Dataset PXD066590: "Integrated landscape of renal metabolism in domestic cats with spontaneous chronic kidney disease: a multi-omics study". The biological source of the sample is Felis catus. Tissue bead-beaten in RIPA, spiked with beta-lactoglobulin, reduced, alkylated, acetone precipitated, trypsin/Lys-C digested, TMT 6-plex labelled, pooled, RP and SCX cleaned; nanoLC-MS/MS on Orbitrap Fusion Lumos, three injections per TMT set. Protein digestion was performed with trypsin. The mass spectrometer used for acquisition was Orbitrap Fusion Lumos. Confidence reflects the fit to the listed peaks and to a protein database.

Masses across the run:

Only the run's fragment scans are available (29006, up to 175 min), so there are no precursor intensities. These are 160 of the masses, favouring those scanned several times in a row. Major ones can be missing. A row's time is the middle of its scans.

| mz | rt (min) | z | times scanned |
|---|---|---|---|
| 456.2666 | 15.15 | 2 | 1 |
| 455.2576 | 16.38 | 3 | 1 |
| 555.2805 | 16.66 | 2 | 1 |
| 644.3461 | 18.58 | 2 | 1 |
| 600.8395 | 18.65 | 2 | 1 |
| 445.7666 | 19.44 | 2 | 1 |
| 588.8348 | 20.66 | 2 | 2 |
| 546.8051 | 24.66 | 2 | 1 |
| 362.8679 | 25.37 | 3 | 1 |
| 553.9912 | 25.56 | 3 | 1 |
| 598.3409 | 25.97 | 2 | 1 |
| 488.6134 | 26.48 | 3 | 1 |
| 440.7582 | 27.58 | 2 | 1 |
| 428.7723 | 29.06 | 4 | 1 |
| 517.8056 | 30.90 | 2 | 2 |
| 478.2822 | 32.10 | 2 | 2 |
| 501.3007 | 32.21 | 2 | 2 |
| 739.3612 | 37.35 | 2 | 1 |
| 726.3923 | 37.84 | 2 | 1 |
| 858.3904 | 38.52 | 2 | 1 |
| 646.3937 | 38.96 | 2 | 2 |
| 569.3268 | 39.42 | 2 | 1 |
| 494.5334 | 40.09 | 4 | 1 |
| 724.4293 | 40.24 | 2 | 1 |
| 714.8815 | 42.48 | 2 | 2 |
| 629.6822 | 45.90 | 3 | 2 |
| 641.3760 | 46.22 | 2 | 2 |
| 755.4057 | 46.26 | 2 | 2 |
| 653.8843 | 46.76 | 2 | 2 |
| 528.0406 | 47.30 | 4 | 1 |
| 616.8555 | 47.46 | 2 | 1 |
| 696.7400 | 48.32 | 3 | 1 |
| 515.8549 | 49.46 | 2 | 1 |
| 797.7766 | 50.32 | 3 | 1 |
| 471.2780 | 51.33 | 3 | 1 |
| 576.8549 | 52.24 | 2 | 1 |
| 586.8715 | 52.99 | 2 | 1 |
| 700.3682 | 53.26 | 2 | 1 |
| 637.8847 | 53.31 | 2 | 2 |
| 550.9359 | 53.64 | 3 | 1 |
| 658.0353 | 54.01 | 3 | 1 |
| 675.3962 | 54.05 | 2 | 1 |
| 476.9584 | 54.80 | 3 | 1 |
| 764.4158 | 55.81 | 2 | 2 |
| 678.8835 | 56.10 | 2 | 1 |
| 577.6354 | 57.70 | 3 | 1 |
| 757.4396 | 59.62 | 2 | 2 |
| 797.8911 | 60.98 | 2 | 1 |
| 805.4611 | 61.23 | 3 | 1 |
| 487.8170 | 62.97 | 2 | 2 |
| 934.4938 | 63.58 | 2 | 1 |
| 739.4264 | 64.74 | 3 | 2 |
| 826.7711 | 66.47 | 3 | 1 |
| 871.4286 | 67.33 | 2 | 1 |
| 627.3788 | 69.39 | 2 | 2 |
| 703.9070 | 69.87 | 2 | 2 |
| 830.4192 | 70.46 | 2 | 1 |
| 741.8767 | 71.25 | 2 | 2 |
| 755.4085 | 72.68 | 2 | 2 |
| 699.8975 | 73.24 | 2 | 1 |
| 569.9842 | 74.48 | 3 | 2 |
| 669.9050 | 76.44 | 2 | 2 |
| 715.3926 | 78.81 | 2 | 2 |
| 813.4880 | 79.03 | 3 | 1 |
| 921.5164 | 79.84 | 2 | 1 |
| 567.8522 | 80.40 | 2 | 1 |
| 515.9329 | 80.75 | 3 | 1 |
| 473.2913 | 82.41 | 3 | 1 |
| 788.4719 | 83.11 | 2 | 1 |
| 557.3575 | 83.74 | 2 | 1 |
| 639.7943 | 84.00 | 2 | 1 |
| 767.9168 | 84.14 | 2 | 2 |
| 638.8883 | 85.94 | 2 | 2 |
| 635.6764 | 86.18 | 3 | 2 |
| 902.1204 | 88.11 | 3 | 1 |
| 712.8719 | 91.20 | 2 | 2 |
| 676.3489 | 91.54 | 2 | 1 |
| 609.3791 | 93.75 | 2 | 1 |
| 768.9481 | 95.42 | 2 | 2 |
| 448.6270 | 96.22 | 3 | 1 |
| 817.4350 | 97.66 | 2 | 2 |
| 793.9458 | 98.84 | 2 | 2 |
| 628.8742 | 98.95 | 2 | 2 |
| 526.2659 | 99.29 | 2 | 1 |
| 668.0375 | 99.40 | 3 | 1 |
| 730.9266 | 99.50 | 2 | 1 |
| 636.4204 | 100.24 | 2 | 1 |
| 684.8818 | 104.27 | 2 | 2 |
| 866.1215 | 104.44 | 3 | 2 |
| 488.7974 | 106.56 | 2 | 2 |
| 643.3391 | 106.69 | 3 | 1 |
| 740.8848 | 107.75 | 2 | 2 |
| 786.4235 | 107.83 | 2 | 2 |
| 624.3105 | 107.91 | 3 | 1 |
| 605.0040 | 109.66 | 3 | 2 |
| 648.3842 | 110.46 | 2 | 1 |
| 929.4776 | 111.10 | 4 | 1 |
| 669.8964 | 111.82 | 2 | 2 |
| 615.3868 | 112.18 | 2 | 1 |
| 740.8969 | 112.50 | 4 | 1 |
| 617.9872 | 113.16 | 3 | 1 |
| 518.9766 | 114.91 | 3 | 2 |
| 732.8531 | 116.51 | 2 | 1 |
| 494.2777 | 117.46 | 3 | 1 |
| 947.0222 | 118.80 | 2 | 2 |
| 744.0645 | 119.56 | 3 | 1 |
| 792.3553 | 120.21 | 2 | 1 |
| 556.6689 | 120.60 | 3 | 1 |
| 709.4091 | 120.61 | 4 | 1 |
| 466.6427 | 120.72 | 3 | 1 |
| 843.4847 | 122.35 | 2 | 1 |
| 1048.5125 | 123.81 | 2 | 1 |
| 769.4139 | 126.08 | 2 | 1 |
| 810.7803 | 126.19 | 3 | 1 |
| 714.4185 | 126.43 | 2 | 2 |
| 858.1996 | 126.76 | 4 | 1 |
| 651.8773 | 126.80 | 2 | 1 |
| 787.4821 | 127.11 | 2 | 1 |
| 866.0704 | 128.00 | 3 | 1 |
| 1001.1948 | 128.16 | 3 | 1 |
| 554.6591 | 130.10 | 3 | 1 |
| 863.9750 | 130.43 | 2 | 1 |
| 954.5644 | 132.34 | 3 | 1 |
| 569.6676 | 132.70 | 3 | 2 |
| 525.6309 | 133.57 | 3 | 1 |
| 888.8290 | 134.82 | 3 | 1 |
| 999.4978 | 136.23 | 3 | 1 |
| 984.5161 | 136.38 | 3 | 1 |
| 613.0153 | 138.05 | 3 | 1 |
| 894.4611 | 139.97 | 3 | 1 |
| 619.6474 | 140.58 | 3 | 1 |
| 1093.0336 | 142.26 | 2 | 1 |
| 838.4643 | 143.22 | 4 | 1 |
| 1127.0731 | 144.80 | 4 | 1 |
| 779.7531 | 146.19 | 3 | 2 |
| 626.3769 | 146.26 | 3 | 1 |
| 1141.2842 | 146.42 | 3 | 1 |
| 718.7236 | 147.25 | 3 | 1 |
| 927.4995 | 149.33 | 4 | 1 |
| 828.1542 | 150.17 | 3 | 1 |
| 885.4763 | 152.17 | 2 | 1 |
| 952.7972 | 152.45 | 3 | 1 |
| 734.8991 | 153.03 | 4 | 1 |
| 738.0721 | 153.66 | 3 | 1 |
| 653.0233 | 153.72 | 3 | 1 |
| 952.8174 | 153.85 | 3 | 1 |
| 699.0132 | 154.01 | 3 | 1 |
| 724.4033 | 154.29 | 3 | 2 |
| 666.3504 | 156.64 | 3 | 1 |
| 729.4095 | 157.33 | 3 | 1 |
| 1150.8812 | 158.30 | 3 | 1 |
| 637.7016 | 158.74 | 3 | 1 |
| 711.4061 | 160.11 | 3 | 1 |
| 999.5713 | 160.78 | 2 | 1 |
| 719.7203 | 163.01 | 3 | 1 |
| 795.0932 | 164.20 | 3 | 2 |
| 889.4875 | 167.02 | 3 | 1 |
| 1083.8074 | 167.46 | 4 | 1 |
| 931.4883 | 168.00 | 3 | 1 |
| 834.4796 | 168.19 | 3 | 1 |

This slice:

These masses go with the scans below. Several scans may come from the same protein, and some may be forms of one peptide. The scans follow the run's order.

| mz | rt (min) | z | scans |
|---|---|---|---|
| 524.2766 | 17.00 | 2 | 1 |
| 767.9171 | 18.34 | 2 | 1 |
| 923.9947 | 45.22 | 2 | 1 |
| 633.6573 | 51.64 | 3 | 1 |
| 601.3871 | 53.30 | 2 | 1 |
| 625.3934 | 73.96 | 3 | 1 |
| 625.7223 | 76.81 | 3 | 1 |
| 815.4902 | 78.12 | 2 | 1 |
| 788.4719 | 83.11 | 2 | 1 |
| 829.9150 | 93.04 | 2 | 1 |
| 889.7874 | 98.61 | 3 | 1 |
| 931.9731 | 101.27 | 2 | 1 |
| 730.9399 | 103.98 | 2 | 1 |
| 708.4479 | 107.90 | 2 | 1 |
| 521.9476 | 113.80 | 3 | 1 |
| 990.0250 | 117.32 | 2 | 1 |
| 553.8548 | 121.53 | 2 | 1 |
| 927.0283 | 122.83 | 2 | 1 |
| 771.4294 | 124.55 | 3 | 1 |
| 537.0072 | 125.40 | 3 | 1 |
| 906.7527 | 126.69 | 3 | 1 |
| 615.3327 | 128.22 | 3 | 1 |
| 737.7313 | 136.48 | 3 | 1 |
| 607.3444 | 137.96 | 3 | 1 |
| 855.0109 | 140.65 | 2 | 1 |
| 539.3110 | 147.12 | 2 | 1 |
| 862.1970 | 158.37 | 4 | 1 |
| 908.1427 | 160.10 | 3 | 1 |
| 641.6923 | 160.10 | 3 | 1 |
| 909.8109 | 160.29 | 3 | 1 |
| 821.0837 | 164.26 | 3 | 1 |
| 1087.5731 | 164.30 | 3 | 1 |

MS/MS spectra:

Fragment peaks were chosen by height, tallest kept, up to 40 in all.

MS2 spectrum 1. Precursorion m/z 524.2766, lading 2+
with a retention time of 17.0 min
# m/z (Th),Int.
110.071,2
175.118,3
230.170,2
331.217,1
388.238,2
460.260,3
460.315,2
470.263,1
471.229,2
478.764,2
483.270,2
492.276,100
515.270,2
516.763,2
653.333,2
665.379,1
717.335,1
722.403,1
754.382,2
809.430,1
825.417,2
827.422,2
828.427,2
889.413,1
Possible identities: {"(+229.16)-TGPPM(+15.99)GSR": "90%"}
Source protein: Eukaryotic translation initiation factor 4H (EIF4H, A0ABI8A237)
Ion assignments: [(175.12, "y1"), (230.17, "whole tag"), (331.22, "b1"), (388.24, "b2"), (492.28, "precursor-CH4SO++"), (515.27, "precursor-H2O++"), (653.33, "y7-CH4SO"), (665.38, "b5-CH4SO"), (717.34, "y7"), (722.40, "b6-CH4SO"), (809.43, "b7-CH4SO")]

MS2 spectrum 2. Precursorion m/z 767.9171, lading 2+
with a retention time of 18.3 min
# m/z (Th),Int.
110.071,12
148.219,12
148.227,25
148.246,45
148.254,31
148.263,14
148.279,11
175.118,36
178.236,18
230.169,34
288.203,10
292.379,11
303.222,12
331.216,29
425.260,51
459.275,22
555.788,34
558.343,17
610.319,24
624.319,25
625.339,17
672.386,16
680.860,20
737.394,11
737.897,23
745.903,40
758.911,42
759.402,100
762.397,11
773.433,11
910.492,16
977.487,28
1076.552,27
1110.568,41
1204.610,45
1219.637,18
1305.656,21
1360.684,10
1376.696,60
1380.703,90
Possible identities: {"(+229.16)-TQVNTHAEHLR": "99%"}
Source protein: Apolipoprotein A-IV (APOA4, M3W955)
Ion assignments: [(110.07, "imm H"), (175.12, "y1"), (230.17, "whole tag"), (288.20, "y2"), (303.22, "a1"), (331.22, "b1"), (425.26, "y3"), (459.28, "b2"), (555.79, "b8++"), (558.34, "b3"), (624.32, "b9++"), (625.34, "y5"), (672.39, "b4"), (680.86, "b10++"), (758.91, "precursor-H2O++"), (759.40, "precursor-NH3++"), (762.40, "y6"), (773.43, "b5"), (910.49, "b6"), (977.49, "y8"), (1076.55, "y9"), (1110.57, "b8"), (1204.61, "y10")]

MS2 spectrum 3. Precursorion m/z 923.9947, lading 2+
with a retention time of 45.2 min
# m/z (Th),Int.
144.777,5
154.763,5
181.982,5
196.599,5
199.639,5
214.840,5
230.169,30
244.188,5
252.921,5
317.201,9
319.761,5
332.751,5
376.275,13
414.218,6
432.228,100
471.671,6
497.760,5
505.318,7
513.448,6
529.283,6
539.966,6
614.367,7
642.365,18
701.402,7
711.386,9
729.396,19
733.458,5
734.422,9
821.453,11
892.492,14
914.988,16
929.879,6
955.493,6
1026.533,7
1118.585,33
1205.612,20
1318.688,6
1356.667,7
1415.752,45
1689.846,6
Possible identities: {"(+229.16)-SDPLSPEASTQEK(+229.16)": "99%"}
Source protein: Very long-chain specific acyl-CoA dehydrogenase, mitochondrial (ACADVL, A0ABI7XMS7)
Ion assignments: [(230.17, "whole tag"), (317.20, "b1"), (376.28, "y1"), (414.22, "b2-H2O"), (432.23, "b2"), (505.32, "y2"), (529.28, "b3"), (614.37, "a4"), (642.37, "b4"), (701.40, "a5"), (711.39, "b5-H2O"), (729.40, "b5"), (734.42, "y4"), (821.45, "y5"), (892.49, "y6"), (914.99, "precursor-H2O++"), (955.49, "b7"), (1026.53, "b8"), (1118.59, "y8"), (1205.61, "y9"), (1318.69, "y10"), (1415.75, "y11")]

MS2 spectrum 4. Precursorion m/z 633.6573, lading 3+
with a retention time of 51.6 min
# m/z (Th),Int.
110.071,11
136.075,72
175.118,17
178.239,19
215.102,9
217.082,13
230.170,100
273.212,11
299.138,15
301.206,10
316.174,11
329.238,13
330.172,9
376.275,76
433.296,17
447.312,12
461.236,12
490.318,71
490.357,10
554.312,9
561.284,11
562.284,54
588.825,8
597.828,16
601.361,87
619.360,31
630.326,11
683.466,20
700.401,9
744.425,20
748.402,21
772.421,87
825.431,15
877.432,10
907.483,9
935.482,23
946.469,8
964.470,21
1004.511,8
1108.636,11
Possible identities: {"(+229.16)-AC(+57.02)TPLYSEEENK(+229.16)": "99%"}
Source protein: acetyl-CoA carboxylase (ACACB, A0ABI8AE72)
Ion assignments: [(136.08, "imm Y"), (217.08, "internal-SE"), (230.17, "whole tag"), (273.21, "a1"), (301.21, "b1"), (376.28, "y1"), (461.24, "b2"), (490.32, "y2"), (562.28, "b3"), (619.36, "y3"), (744.43, "a5"), (748.40, "y4"), (772.42, "b5"), (907.48, "a6"), (935.48, "b6"), (946.47, "y6-H2O"), (964.47, "y6"), (1004.51, "b7-H2O")]

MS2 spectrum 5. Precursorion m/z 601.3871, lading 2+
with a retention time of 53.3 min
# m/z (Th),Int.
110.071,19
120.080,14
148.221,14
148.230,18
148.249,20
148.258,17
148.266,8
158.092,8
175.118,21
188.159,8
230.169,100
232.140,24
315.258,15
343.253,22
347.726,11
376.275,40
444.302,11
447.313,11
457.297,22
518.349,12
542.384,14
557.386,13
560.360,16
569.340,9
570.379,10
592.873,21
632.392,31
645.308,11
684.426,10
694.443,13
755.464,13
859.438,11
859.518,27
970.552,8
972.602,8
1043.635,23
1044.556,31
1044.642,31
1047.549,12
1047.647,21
Possible identities: {"(+229.16)-LNINAAK(+229.16)": "99%"}
Source protein: Adenosine deaminase (ADA, A0ABI7YI20)
Ion assignments: [(230.17, "whole tag"), (315.26, "a1"), (343.25, "b1"), (376.28, "y1"), (447.31, "y2"), (457.30, "b2"), (518.35, "y3"), (542.38, "a3"), (570.38, "b3"), (592.87, "precursor-NH3++"), (632.39, "y4"), (684.43, "b4"), (755.46, "b5"), (859.52, "y6")]

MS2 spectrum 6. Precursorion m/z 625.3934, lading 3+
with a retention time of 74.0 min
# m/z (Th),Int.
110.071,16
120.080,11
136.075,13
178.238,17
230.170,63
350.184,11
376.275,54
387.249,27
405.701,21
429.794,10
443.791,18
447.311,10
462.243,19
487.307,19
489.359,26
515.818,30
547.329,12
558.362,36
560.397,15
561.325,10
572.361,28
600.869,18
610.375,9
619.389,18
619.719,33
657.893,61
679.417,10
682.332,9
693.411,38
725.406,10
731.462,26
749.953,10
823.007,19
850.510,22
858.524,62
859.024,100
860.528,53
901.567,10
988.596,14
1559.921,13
Possible identities: {"(+229.16)-GK(+229.16)ELSGLGNALK(+229.16)": "99%"}
Source protein: Very long-chain specific acyl-CoA dehydrogenase, mitochondrial (ACADVL, A0ABI7XMS7)
Ion assignments: [(230.17, "whole tag"), (376.28, "y1"), (387.25, "b3++"), (443.79, "b4++"), (487.31, "b5++"), (489.36, "y2"), (515.82, "b6++"), (560.40, "y3"), (572.36, "b7++"), (600.87, "b8++"), (619.39, "precursor-H2O+++"), (619.72, "precursor-NH3+++"), (657.89, "b9++"), (693.41, "b10++"), (731.46, "y5"), (749.95, "b11++"), (901.57, "y7"), (988.60, "y8")]

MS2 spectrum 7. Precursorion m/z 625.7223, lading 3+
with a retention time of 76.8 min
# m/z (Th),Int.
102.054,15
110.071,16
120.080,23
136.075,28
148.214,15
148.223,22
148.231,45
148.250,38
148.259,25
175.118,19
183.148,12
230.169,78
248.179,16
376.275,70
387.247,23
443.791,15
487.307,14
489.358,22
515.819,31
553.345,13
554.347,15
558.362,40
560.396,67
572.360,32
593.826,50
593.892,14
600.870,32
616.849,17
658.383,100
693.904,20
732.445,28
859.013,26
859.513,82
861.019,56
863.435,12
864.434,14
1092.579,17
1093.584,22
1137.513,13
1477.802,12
Relative to scan 6, the neutral mass is about 0.99 Da heavier. Shared peaks include that scan's b4++, b5++, b6++, b7++, b8++, y1, y2 and y3. Shifted by that mass, divided by the ion's charge: that scan's b9++ to 658.38, b10++ to 693.90, y5 to 732.45.
Possible identities: {"(+229.16)-GK(+229.16)ELSGLGN(+0.98)ALK(+229.16)": "99%"}
Source protein: Very long-chain specific acyl-CoA dehydrogenase, mitochondrial (ACADVL, A0ABI7XMS7)
Ion assignments: [(102.05, "imm E"), (230.17, "whole tag"), (376.28, "y1"), (387.25, "b3++"), (443.79, "b4++"), (487.31, "b5++"), (489.36, "y2"), (515.82, "b6++"), (560.40, "y3"), (572.36, "b7++"), (600.87, "b8++"), (658.38, "b9++"), (693.90, "b10++"), (732.45, "y5")]

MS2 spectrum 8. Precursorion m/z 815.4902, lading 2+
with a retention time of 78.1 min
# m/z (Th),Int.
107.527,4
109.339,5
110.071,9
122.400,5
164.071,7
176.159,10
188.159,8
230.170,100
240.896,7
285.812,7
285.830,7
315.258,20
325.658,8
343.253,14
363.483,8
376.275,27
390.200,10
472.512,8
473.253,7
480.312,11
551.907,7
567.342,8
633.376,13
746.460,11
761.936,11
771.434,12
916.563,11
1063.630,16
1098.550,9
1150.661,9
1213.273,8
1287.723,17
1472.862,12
Possible identities: {"(+229.16)-IHSFGLIQEK(+229.16)": "99%"}
Source protein: Very long-chain specific acyl-CoA dehydrogenase, mitochondrial (ACADVL, A0ABI7XMS7)
Ion assignments: [(110.07, "imm H"), (230.17, "whole tag"), (315.26, "a1"), (343.25, "b1"), (376.28, "y1"), (480.31, "b2"), (567.34, "b3"), (633.38, "y3"), (746.46, "y4"), (771.43, "b5"), (916.56, "y6"), (1063.63, "y7"), (1150.66, "y8"), (1287.72, "y9")]

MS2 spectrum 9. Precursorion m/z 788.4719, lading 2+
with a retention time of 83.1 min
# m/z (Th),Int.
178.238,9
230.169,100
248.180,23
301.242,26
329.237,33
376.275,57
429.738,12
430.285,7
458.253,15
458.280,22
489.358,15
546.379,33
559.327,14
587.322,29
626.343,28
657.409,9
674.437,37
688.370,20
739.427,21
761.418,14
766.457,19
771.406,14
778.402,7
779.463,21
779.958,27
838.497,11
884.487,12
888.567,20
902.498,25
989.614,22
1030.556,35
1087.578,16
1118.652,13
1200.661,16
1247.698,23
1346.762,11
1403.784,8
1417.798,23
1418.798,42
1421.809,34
Possible identities: {"(+229.16)-VEETTIQGLK(+229.16)": "99%"}
Source protein: Very long-chain specific acyl-CoA dehydrogenase, mitochondrial (ACADVL, A0ABI7XMS7)
Ion assignments: [(230.17, "whole tag"), (301.24, "a1"), (329.24, "b1"), (376.28, "y1"), (430.29, "a2"), (458.28, "b2"), (489.36, "y2"), (546.38, "y3"), (559.33, "a3"), (587.32, "b3"), (657.41, "y4-NH3"), (674.44, "y4"), (688.37, "b4"), (771.41, "b5-H2O"), (779.46, "precursor-H2O++"), (779.96, "precursor-NH3++"), (884.49, "b6-H2O"), (888.57, "y6"), (902.50, "b6"), (989.61, "y7"), (1030.56, "b7"), (1087.58, "b8"), (1118.65, "y8"), (1200.66, "b9"), (1247.70, "y9")]

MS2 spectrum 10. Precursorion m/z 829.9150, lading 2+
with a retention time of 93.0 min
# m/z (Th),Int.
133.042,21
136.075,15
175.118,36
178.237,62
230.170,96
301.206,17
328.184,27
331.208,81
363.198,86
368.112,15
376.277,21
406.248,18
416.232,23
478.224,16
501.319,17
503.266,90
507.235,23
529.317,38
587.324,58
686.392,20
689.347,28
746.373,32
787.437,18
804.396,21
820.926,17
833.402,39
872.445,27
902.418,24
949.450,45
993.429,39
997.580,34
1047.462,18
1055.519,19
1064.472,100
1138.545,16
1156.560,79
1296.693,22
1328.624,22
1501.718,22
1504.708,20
Possible identities: {"(+229.16)-ASN(+0.98)TAEVYFDGVR": "99%"}
Source protein: Very long-chain specific acyl-CoA dehydrogenase, mitochondrial (ACADVL, A0ABI7XMS7)
Ion assignments: [(136.08, "imm Y"), (175.12, "y1"), (230.17, "whole tag"), (301.21, "b1"), (331.21, "y3"), (503.27, "b3"), (804.40, "b6"), (1055.52, "y9"), (1138.55, "y10-H2O"), (1156.56, "y10"), (1328.62, "b10")]

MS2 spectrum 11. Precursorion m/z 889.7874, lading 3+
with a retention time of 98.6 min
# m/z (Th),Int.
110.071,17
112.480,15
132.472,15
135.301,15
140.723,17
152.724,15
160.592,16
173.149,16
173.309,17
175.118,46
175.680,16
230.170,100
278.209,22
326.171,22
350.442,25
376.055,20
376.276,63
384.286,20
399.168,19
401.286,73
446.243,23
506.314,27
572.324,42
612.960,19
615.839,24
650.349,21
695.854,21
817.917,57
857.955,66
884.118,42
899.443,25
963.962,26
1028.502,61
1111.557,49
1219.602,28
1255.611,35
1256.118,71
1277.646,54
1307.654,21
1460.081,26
Possible identities: {"(+229.16)-SEPNK(+229.16)ESC(+57.02)PFYEQPDLLR": "99%"}
Source protein: Cystatin domain-containing protein (CST3, A0ABI7VW94)
Ion assignments: [(175.12, "y1"), (230.17, "whole tag"), (326.17, "internal-PDL"), (401.29, "y3"), (446.24, "b2"), (572.32, "b6++"), (615.84, "b7++"), (695.85, "b8++"), (817.92, "b10++"), (884.12, "precursor-NH3+++"), (899.44, "b11++"), (963.96, "b12++"), (1111.56, "y16++"), (1277.65, "y10")]

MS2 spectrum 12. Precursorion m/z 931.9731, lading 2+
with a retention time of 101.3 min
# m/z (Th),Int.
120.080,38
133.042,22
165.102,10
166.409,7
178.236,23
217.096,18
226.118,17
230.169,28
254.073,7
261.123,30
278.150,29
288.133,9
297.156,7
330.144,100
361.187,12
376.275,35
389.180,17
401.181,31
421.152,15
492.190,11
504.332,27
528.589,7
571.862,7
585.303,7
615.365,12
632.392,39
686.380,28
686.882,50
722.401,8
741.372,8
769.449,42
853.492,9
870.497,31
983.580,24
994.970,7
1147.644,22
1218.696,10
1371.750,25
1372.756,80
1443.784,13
Possible identities: {"(+42.01)-AFC(+57.02)APGAYLTHQQK(+229.16)": "99%"}
Source protein: NADH dehydrogenase [ubiquinone] 1 beta subcomplex subunit 9 (NDUFB9, A0ABI7YNV7)
Ion assignments: [(120.08, "imm F"), (133.04, "imm C(cam)"), (226.12, "internal-APG"), (230.17, "whole tag"), (261.12, "b2"), (297.16, "internal-APGA"), (376.28, "y1"), (389.18, "internal-PGAY"), (421.15, "b3"), (492.19, "b4"), (504.33, "y2"), (615.37, "y3-NH3"), (632.39, "y3"), (686.38, "y10++"), (769.45, "y4"), (870.50, "y5"), (983.58, "y6"), (1371.75, "y10")]

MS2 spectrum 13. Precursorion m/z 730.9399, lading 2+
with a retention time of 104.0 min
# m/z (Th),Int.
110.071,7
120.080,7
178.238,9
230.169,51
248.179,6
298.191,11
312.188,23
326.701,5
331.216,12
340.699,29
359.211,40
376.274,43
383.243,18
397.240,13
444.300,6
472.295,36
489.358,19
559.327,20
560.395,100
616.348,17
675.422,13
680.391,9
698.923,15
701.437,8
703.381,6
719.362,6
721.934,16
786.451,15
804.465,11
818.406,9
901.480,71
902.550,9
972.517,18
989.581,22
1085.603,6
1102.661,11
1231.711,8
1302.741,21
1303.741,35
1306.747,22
Compared with scan 7, the neutral mass is about 414.28 Da lighter. Shared peaks include that scan's y1, y2 and y3.
Possible identities: {"(+229.16)-ELSGLGN(+0.98)ALK(+229.16)": "99%"}
Source protein: Very long-chain specific acyl-CoA dehydrogenase, mitochondrial (ACADVL, A0ABI7XMS7)
Ion assignments: [(230.17, "whole tag"), (331.22, "a1"), (359.21, "b1"), (376.27, "y1"), (444.30, "a2"), (472.30, "b2"), (489.36, "y2"), (559.33, "b3"), (560.40, "y3"), (616.35, "b4"), (675.42, "y4"), (721.93, "precursor-H2O++"), (786.45, "b6"), (901.48, "b7"), (902.55, "y7"), (972.52, "b8"), (989.58, "y8"), (1085.60, "b9"), (1102.66, "y9")]

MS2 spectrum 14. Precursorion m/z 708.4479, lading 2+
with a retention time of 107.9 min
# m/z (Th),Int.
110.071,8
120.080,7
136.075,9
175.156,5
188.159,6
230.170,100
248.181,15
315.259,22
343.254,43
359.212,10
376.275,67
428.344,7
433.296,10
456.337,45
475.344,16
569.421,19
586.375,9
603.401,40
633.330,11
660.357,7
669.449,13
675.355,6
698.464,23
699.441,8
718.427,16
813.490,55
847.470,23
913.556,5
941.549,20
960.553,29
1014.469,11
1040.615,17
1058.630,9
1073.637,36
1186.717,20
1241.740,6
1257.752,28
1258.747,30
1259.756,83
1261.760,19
Possible identities: {"(+229.16)-LLLEDQVK(+229.16)": "99%"}
Source protein: acetyl-CoA carboxylase (ACACB, A0ABI8AE72)
Ion assignments: [(230.17, "whole tag"), (315.26, "a1"), (343.25, "b1"), (376.28, "y1"), (428.34, "a2"), (456.34, "b2"), (475.34, "y2"), (569.42, "b3"), (586.38, "y3-NH3"), (603.40, "y3"), (698.46, "b4"), (699.44, "precursor-H2O++"), (718.43, "y4"), (813.49, "b5"), (847.47, "y5"), (913.56, "a6"), (941.55, "b6"), (960.55, "y6"), (1040.62, "b7"), (1073.64, "y7")]

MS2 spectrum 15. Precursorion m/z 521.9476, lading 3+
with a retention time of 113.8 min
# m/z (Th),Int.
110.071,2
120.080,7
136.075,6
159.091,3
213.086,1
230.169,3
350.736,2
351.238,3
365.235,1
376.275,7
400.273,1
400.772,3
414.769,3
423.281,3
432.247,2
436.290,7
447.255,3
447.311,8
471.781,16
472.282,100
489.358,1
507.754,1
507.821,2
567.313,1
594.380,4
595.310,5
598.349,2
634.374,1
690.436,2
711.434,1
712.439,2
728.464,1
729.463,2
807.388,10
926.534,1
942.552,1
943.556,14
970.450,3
Possible identities: {"(+229.16)-AMYPDYFAK(+229.16)": "99%"}
Source protein: NADH dehydrogenase [ubiquinone] 1 beta subcomplex subunit 9 (NDUFB9, A0ABI7YNV7)
Ion assignments: [(120.08, "imm F"), (136.08, "imm Y"), (230.17, "whole tag"), (376.28, "y1"), (432.25, "b2"), (447.31, "y2"), (567.31, "a3"), (594.38, "y3"), (595.31, "b3"), (807.39, "b5"), (970.45, "b6")]

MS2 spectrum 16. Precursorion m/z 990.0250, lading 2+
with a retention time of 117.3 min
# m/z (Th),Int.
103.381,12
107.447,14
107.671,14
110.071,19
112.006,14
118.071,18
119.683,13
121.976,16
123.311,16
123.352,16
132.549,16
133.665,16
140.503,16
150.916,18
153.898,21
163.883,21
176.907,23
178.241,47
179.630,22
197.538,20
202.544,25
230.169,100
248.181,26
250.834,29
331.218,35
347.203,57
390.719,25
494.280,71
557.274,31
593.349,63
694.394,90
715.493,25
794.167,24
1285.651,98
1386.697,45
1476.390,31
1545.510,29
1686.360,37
Possible identities: {"(+229.16)-TYVTPPGTGFLPGDTAR": "90%"}
Source protein: N(6)-L-threonylcarbamoyladenine synthase (OSGEP, A0ABI7XE95)
Ion assignments: [(230.17, "whole tag"), (331.22, "b1"), (347.20, "y3"), (494.28, "b2"), (557.27, "internal-PPGTGF"), (593.35, "b3"), (694.39, "b4"), (1285.65, "y13"), (1386.70, "y14")]

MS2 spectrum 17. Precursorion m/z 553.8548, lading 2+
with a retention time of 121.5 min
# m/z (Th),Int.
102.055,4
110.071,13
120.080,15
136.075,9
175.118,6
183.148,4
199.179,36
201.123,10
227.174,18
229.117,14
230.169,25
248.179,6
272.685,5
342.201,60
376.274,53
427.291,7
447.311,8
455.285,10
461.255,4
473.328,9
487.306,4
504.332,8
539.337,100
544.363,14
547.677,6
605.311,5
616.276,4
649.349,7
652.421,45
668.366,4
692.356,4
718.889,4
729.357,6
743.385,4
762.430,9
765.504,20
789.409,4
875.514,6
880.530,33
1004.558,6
Possible identities: {"LLDLLYK(+229.16)": "98%"}
Source protein: Adenosine deaminase (ADA, A0ABI7YI20)
Ion assignments: [(136.08, "imm Y"), (199.18, "a2"), (201.12, "internal-LD-CO"), (227.17, "b2"), (229.12, "internal-LD"), (230.17, "whole tag"), (342.20, "b3"), (376.27, "y1"), (427.29, "a4"), (455.29, "b4"), (539.34, "y2"), (652.42, "y3"), (765.50, "y4"), (880.53, "y5")]

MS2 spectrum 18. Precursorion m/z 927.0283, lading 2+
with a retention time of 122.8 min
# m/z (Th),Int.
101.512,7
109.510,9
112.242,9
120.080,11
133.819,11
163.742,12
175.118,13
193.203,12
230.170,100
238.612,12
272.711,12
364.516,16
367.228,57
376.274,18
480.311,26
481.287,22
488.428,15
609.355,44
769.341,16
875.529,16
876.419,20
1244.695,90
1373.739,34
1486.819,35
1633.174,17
Possible identities: {"(+229.16)-HLEPALAFQLELSR": "90%"}
Source protein: acetyl-CoA carboxylase (ACACB, A0ABI8AE72)
Ion assignments: [(120.08, "imm F"), (175.12, "y1"), (230.17, "whole tag"), (367.23, "b1"), (480.31, "b2"), (481.29, "b7++"), (609.36, "b3"), (1244.70, "y11"), (1373.74, "y12"), (1486.82, "y13")]

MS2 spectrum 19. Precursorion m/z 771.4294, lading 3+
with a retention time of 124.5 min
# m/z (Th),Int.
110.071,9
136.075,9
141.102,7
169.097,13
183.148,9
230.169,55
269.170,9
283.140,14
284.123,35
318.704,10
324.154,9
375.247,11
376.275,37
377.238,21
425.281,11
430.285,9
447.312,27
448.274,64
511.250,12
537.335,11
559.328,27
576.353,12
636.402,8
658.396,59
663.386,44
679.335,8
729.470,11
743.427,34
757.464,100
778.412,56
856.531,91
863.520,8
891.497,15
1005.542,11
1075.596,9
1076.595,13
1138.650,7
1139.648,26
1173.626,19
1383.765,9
Possible identities: {"(+229.16)-TVEVVVPADPANLDSEAK(+229.16)": "99%"}
Source protein: acetyl-CoA carboxylase (ACACB, A0ABI8AE72)
Ion assignments: [(141.10, "internal-PA-CO"), (169.10, "internal-PA"), (230.17, "whole tag"), (283.14, "internal-PAN"), (284.12, "internal-PAD"), (376.28, "y1"), (430.29, "b2"), (447.31, "y2"), (511.25, "internal-PANLD"), (559.33, "b3"), (576.35, "y3"), (658.40, "b4"), (663.39, "y4"), (729.47, "a5"), (757.46, "b5"), (778.41, "y5"), (856.53, "b6"), (891.50, "y6"), (1005.54, "y7"), (1139.65, "b9"), (1173.63, "y9")]

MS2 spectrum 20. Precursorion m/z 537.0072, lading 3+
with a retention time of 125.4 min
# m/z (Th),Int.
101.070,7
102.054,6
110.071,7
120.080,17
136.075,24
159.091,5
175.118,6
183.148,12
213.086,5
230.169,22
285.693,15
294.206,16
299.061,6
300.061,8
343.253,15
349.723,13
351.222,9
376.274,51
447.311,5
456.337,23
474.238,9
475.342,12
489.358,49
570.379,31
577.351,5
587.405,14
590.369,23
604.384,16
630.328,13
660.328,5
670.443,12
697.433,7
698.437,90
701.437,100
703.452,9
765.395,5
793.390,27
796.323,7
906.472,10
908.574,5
Possible identities: {"(+229.16)-LINQPLPDLK(+229.16)": "99%"}
Source protein: Microtubule-associated protein (MAP2, A0ABI7YU90)
Ion assignments: [(101.07, "imm Q"), (213.09, "internal-PD"), (230.17, "whole tag"), (343.25, "b1"), (351.22, "y4++"), (376.27, "y1"), (456.34, "b2"), (489.36, "y2"), (570.38, "b3"), (604.38, "y3"), (670.44, "a4"), (698.44, "b4"), (701.44, "y4"), (908.57, "b6")]

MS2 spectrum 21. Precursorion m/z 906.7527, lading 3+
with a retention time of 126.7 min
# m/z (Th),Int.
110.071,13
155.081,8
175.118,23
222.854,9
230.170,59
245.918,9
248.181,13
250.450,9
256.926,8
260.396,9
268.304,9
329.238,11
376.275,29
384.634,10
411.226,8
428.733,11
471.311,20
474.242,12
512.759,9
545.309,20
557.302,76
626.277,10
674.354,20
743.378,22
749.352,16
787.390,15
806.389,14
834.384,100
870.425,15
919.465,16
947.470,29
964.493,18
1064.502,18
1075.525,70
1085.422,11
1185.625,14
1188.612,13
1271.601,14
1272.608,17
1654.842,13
Possible identities: {"(+229.16)-VTDEC(+57.02)IQIMGGM(+15.99)GFM(+15.99)TEPGVER": "35%", "(+229.16)-VTDEC(+57.02)IQIM(+15.99)GGM(+15.99)GFMTEPGVER": "30%", "(+229.16)-VTDEC(+57.02)IQIM(+15.99)GGMGFM(+15.99)TEPGVER": "25%"}
Source protein: Very long-chain specific acyl-CoA dehydrogenase, mitochondrial (ACADVL, A0ABI7XMS7)
Ion assignments under the best match: [(155.08, "internal-PG"), (175.12, "y1"), (230.17, "whole tag"), (329.24, "b1"), (545.31, "b3"), (557.30, "y5"), (674.35, "b4"), (787.39, "y7"), (806.39, "a5"), (834.38, "b5"), (870.43, "y8-CH4SO"), (947.47, "b6"), (1075.53, "b7"), (1188.61, "b8")]

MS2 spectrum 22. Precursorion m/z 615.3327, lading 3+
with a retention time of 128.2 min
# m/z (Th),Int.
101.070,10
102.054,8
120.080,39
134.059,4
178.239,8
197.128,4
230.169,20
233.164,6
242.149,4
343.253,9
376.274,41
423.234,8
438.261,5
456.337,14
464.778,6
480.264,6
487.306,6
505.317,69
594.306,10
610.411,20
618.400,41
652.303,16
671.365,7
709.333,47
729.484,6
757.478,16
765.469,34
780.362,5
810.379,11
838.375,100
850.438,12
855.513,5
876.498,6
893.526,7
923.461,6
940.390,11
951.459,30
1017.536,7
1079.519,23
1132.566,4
Possible identities: {"(+229.16)-SYNDELQFLEK(+229.16)": "99%"}
Source protein: RNA-splicing ligase RtcB homolog (RTCB, A0ABI7ZBM5)
Ion assignments: [(101.07, "imm Q"), (102.05, "imm E"), (120.08, "imm F"), (230.17, "whole tag"), (242.15, "internal-LQ"), (376.27, "y1"), (438.26, "y5-H2O++"), (480.26, "b2"), (487.31, "y2-H2O"), (505.32, "y2"), (594.31, "b3"), (618.40, "y3"), (709.33, "b4"), (765.47, "y4"), (810.38, "a5"), (838.38, "b5"), (876.50, "y5-NH3"), (893.53, "y5"), (923.46, "a6"), (951.46, "b6"), (1079.52, "b7")]

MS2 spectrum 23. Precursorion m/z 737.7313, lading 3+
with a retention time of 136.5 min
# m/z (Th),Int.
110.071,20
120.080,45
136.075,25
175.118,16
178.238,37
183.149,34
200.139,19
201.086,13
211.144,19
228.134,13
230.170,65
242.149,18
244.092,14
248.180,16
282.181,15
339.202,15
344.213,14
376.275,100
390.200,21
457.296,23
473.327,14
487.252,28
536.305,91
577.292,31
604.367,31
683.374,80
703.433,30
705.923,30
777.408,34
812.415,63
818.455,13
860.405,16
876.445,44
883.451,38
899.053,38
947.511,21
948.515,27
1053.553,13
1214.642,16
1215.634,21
Possible identities: {"(+229.16)-NIFVNGTTGEGLSLSVSER via the M+2 peak": "55%", "(+229.16)-NIFVN(+0.98)GTTGEGLSLSVSER via the M+1 peak": "30%"}
Source protein: N-acetylneuraminate lyase (NPL, A0ABI7WEC0)
Ion assignments under the best match: [(120.08, "imm F"), (175.12, "y1"), (230.17, "whole tag"), (244.09, "internal-GEG"), (344.21, "b1"), (457.30, "b2"), (577.29, "y5"), (604.37, "b3"), (703.43, "b4"), (777.41, "y7"), (947.51, "y9"), (948.52, "y9 M+1")]

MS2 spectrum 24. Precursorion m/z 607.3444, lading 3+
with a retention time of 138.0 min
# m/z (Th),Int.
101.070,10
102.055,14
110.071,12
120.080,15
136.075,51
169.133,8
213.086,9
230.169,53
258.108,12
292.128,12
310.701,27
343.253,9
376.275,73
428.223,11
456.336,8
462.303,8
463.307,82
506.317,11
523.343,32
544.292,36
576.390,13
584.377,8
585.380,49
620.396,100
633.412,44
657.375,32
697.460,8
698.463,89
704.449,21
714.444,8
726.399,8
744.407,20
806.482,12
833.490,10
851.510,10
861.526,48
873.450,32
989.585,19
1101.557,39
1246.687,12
Possible identities: {"(+229.16)-ENALSELDVPFK(+229.16)": "99%"}
Source protein: Vacuolar protein sorting 13 homolog C (VPS13C, A0ABI7ZRU8)
Ion assignments: [(102.06, "imm E"), (120.08, "imm F"), (230.17, "whole tag"), (310.70, "y3++"), (376.28, "y1"), (506.32, "y2-NH3"), (523.34, "y2"), (544.29, "b3"), (620.40, "y3"), (657.38, "b4"), (726.40, "b5-H2O"), (744.41, "b5"), (873.45, "b6"), (1101.56, "b8")]
Likely interfering peptide: (+229.16)-LIELYQEAGISK(+229.16) (3+, m/z 608.03): b2 456.34, y2 463.31, y3 576.39, b3 585.38, y4 633.41, b4 698.46, y5 704.45, y6 833.49, b5 861.53, b6 989.59, b9 1246.69

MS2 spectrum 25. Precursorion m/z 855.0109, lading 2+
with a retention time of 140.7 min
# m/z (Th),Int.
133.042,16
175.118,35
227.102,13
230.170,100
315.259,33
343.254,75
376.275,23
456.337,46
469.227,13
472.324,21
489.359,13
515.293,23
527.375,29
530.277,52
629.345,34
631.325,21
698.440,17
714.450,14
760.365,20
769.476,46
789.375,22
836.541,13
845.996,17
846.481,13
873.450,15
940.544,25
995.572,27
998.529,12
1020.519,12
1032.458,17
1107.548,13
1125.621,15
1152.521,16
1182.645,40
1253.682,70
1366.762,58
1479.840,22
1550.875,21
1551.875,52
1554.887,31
Possible identities: {"(+229.16)-LIAGGGAPEIELALR": "99%"}
Source protein: T-complex protein 1 subunit delta (CCT4, A0ABI7VRY6)
Ion assignments: [(175.12, "y1"), (227.10, "internal-PE"), (230.17, "whole tag"), (315.26, "a1"), (343.25, "b1"), (456.34, "b2"), (469.23, "internal-PEIE"), (472.32, "y4"), (527.38, "b3"), (698.44, "b6"), (714.45, "y6"), (769.48, "b7"), (940.54, "y8"), (995.57, "b9"), (1125.62, "y11"), (1182.65, "y12"), (1253.68, "y13"), (1366.76, "y14")]

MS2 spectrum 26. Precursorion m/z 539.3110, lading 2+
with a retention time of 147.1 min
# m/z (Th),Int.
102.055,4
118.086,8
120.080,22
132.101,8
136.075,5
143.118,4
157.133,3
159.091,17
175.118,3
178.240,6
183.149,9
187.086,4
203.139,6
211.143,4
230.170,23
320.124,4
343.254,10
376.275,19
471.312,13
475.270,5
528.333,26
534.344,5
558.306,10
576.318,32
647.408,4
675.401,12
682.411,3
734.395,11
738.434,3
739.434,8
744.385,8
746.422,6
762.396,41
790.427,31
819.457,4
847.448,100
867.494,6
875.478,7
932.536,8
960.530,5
Possible identities: unidentified

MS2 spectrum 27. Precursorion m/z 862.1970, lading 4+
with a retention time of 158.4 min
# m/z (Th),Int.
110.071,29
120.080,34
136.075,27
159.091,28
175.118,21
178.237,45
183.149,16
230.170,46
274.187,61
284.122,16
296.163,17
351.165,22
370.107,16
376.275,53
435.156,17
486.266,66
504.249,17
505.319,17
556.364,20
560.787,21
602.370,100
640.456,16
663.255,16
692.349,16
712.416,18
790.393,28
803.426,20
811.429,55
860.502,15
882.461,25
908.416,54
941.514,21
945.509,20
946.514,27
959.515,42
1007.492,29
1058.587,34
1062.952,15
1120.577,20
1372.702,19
Possible identities: not identified

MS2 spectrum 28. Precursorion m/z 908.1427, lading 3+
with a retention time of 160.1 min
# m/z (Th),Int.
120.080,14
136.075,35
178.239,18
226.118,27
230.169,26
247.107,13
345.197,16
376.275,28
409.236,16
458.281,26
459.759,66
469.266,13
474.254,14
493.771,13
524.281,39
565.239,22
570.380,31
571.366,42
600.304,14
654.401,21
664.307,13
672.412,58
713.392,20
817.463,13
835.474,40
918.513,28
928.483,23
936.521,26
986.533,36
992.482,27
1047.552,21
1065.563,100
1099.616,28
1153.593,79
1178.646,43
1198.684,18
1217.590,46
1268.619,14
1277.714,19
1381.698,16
Possible identities: {"(+229.16)-DILTYTELVLDPQSQLVEM(+15.99)NR": "99%"}
Source protein: acetyl-CoA carboxylase (ACACB, A0ABI8AE72)
Ion assignments: [(136.08, "imm Y"), (226.12, "internal-PQ"), (230.17, "whole tag"), (345.20, "b1"), (458.28, "b2"), (565.24, "y4"), (571.37, "b3"), (654.40, "b4-H2O"), (664.31, "y5"), (672.41, "b4"), (713.39, "y6-CH4SO"), (817.46, "b5-H2O"), (835.47, "b5"), (918.51, "b6-H2O"), (928.48, "y8-CH4SO"), (936.52, "b6"), (992.48, "y8"), (1047.55, "b7-H2O"), (1065.56, "b7"), (1153.59, "y10-CH4SO"), (1178.65, "b8"), (1217.59, "y10"), (1268.62, "y11-CH4SO"), (1277.71, "b9"), (1381.70, "y12-CH4SO")]

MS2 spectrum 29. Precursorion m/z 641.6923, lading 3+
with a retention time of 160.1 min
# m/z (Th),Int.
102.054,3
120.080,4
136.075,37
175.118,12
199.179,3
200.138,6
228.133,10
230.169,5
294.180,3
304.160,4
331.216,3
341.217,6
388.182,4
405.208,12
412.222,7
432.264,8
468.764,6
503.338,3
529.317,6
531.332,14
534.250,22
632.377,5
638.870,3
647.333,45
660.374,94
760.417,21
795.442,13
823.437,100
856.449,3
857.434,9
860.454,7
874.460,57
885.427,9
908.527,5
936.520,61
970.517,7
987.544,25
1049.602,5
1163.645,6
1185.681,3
Possible identities: {"(+229.16)-TTVEYLINLLETER": "99%"}
Source protein: acetyl-CoA carboxylase (ACACB, A0ABI8AE72)
Ion assignments: [(102.05, "imm E"), (136.08, "imm Y"), (175.12, "y1"), (200.14, "internal-IN-CO"), (228.13, "internal-IN"), (230.17, "whole tag"), (304.16, "y2"), (331.22, "b1"), (341.22, "internal-LIN"), (388.18, "y3-NH3"), (405.21, "y3"), (432.26, "b2"), (503.34, "a3"), (531.33, "b3"), (534.25, "y4"), (632.38, "a4"), (647.33, "y5"), (660.37, "b4"), (760.42, "y6"), (795.44, "a5"), (823.44, "b5"), (856.45, "y7-H2O"), (857.43, "y7-NH3"), (874.46, "y7"), (908.53, "a6"), (936.52, "b6"), (970.52, "y8-NH3"), (987.54, "y8"), (1049.60, "b7"), (1163.65, "b8")]

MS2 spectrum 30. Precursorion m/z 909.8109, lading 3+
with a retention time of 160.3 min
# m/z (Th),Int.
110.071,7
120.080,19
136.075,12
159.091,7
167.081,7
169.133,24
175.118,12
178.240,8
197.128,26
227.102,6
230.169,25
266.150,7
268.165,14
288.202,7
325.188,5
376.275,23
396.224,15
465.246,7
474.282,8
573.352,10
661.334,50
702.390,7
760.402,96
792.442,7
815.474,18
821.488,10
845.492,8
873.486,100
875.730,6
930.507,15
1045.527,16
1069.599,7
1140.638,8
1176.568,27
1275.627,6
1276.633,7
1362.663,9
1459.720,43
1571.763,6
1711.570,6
Possible identities: {"(+229.16)-QSSEVIPVAQPSVMDDIEVWLR": "99%"}
Source protein: Target of myb1 like 2 membrane trafficking protein (TOM1L2, A0ABI8AF28)
Ion assignments: [(159.09, "imm W"), (169.13, "internal-PV-CO"), (175.12, "y1"), (197.13, "internal-PV"), (230.17, "whole tag"), (268.17, "internal-PVA"), (288.20, "y2"), (396.22, "internal-PVAQ"), (474.28, "y3"), (573.35, "y4"), (661.33, "b4"), (702.39, "y5"), (760.40, "b5"), (815.47, "y6"), (845.49, "a6"), (873.49, "b6"), (930.51, "y7"), (1045.53, "y8"), (1069.60, "b8"), (1140.64, "b9"), (1176.57, "y9"), (1275.63, "y10"), (1276.63, "y10 M+1"), (1362.66, "y11"), (1459.72, "y12")]

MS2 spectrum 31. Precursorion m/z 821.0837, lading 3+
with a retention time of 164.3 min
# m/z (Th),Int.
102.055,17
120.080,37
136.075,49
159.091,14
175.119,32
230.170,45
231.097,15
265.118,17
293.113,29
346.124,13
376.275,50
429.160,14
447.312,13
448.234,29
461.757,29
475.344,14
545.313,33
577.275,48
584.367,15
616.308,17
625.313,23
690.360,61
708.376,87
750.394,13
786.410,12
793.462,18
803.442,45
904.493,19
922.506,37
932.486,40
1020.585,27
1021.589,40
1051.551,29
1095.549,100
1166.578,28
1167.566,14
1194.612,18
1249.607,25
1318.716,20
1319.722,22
Possible identities: {"(+229.16)-DVTYLTEDTVYEILELC(+57.02)R": "99%"}
Source protein: Ubiquitin-protein ligase E3A (UBE3A, A0ABI7XAC8)
Ion assignments: [(102.06, "imm E"), (136.08, "imm Y"), (175.12, "y1"), (230.17, "whole tag"), (231.10, "internal-TE"), (265.12, "internal-TY"), (293.11, "internal-YE"), (346.12, "internal-TED"), (448.23, "y3"), (545.31, "b3"), (577.28, "y4"), (690.36, "y5"), (708.38, "b4"), (786.41, "y6-NH3"), (803.44, "y6"), (904.49, "b6-H2O"), (922.51, "b6"), (932.49, "y7"), (1051.55, "b7"), (1095.55, "y8"), (1166.58, "b8"), (1194.61, "y9"), (1249.61, "b9-H2O")]

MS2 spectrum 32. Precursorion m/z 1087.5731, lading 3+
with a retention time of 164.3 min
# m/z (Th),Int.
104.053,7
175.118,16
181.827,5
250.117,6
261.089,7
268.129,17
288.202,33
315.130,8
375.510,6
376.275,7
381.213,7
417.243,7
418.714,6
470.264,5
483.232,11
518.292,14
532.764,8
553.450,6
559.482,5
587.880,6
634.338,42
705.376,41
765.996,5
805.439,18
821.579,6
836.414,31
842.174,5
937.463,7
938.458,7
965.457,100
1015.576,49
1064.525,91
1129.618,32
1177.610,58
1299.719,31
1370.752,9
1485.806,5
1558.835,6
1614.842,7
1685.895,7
Possible identities: {"(+229.16)-AFADAMEVIPSTLAENAGLNPISTVTELR via the M+1 peak": "60%", "(+229.16)-AFADAMEVIPSTLAEN(+0.98)AGLNPISTVTELR": "25%"}
Source protein: T-complex protein 1 subunit delta (CCT4, A0ABI7VRY6)
Ion assignments under the best match: [(104.05, "imm M"), (175.12, "y1"), (261.09, "internal-ME"), (288.20, "y2"), (315.13, "internal-AEN"), (417.24, "y3"), (518.29, "y4"), (634.34, "b4"), (705.38, "b5"), (805.44, "y7"), (836.41, "b6"), (937.46, "a7"), (938.46, "a7 M+1"), (965.46, "b7"), (1015.58, "y9"), (1064.53, "b8"), (1129.62, "y10"), (1177.61, "b9"), (1299.72, "y12"), (1370.75, "y13")]

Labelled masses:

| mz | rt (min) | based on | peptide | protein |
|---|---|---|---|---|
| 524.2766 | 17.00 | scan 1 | (+229.16)-TGPPM(+15.99)GSR | EIF4H |
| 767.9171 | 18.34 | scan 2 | (+229.16)-TQVNTHAEHLR | APOA4 |
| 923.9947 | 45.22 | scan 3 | (+229.16)-SDPLSPEASTQEK(+229.16) | ACADVL |
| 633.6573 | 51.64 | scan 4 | (+229.16)-AC(+57.02)TPLYSEEENK(+229.16) | ACACB |
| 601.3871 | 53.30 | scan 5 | (+229.16)-LNINAAK(+229.16) | ADA |
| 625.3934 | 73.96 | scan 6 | (+229.16)-GK(+229.16)ELSGLGNALK(+229.16) | ACADVL |
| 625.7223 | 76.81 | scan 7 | (+229.16)-GK(+229.16)ELSGLGN(+0.98)ALK(+229.16) | ACADVL |
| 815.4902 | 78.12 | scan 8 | (+229.16)-IHSFGLIQEK(+229.16) | ACADVL |
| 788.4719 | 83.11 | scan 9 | (+229.16)-VEETTIQGLK(+229.16) | ACADVL |
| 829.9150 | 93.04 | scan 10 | (+229.16)-ASN(+0.98)TAEVYFDGVR | ACADVL |
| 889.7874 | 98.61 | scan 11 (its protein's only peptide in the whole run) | (+229.16)-SEPNK(+229.16)ESC(+57.02)PFYEQPDLLR | CST3 (rests on one peptide) |
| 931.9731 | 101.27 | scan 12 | (+42.01)-AFC(+57.02)APGAYLTHQQK(+229.16) | NDUFB9 |
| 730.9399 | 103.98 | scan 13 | (+229.16)-ELSGLGN(+0.98)ALK(+229.16) | ACADVL |
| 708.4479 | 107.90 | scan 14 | (+229.16)-LLLEDQVK(+229.16) | ACACB |
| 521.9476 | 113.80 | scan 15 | (+229.16)-AMYPDYFAK(+229.16) | NDUFB9 |
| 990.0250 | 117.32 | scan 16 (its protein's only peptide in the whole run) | (+229.16)-TYVTPPGTGFLPGDTAR | OSGEP (rests on one peptide) |
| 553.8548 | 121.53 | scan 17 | LLDLLYK(+229.16) | ADA |
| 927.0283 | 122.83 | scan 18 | (+229.16)-HLEPALAFQLELSR | ACACB |
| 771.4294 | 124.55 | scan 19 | (+229.16)-TVEVVVPADPANLDSEAK(+229.16) | ACACB |
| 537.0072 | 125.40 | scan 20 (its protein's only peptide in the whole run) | (+229.16)-LINQPLPDLK(+229.16) | MAP2 (rests on one peptide) |
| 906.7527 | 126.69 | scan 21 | (+229.16)-VTDEC(+57.02)IQIMGGM(+15.99)GFM(+15.99)TEPGVER (site uncertain) | ACADVL |
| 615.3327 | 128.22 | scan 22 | (+229.16)-SYNDELQFLEK(+229.16) | RTCB |
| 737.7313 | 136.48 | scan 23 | (+229.16)-NIFVNGTTGEGLSLSVSER via the M+2 peak (uncertain) | NPL |
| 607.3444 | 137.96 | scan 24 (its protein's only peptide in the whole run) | (+229.16)-ENALSELDVPFK(+229.16) | VPS13C (rests on one peptide) |
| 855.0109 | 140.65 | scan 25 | (+229.16)-LIAGGGAPEIELALR | CCT4 |
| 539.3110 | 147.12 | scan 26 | unlabelled | - |
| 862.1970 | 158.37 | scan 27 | unlabelled | - |
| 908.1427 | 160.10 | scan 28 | (+229.16)-DILTYTELVLDPQSQLVEM(+15.99)NR | ACACB |
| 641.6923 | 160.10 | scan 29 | (+229.16)-TTVEYLINLLETER | ACACB |
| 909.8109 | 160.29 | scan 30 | (+229.16)-QSSEVIPVAQPSVMDDIEVWLR | TOM1L2 |
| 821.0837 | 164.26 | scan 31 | (+229.16)-DVTYLTEDTVYEILELC(+57.02)R | UBE3A |
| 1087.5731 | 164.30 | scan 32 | (+229.16)-AFADAMEVIPSTLAENAGLNPISTVTELR via the M+1 peak (uncertain) | CCT4 |

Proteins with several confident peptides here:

- Scans 3, 6, 7, 8, 9, 10, 13 and 21: 7 peptides of Very long-chain specific acyl-CoA dehydrogenase, mitochondrial (ACADVL, A0ABI7XMS7). These scans cover residues 52-64, 128-137, 304-316, 373-382, 429-450 and 481-492 of its 655 residues.
- Scans 4, 14, 18, 19, 28 and 29: 6 peptides of acetyl-CoA carboxylase (ACACB, A0ABI8AE72). These scans cover residues 730-743, 1400-1411, 1489-1502, 1739-1759, 2101-2118 and 2331-2338 of its 2456 residues.
- Scans 5 and 17: 2 peptides of Adenosine deaminase (ADA, A0ABI7YI20). These scans cover residues 325-331 and 343-349 of its 363 residues.
- Scans 12 and 15: 2 peptides of NADH dehydrogenase [ubiquinone] 1 beta subcomplex subunit 9 (NDUFB9, A0ABI7YNV7). These scans cover residues 2-15 and 113-121 of its 170 residues.
- Scans 25 and 32: 2 peptides of T-complex protein 1 subunit delta (CCT4, A0ABI7VRY6). These scans cover residues 510-524 and 542-570 of its 628 residues.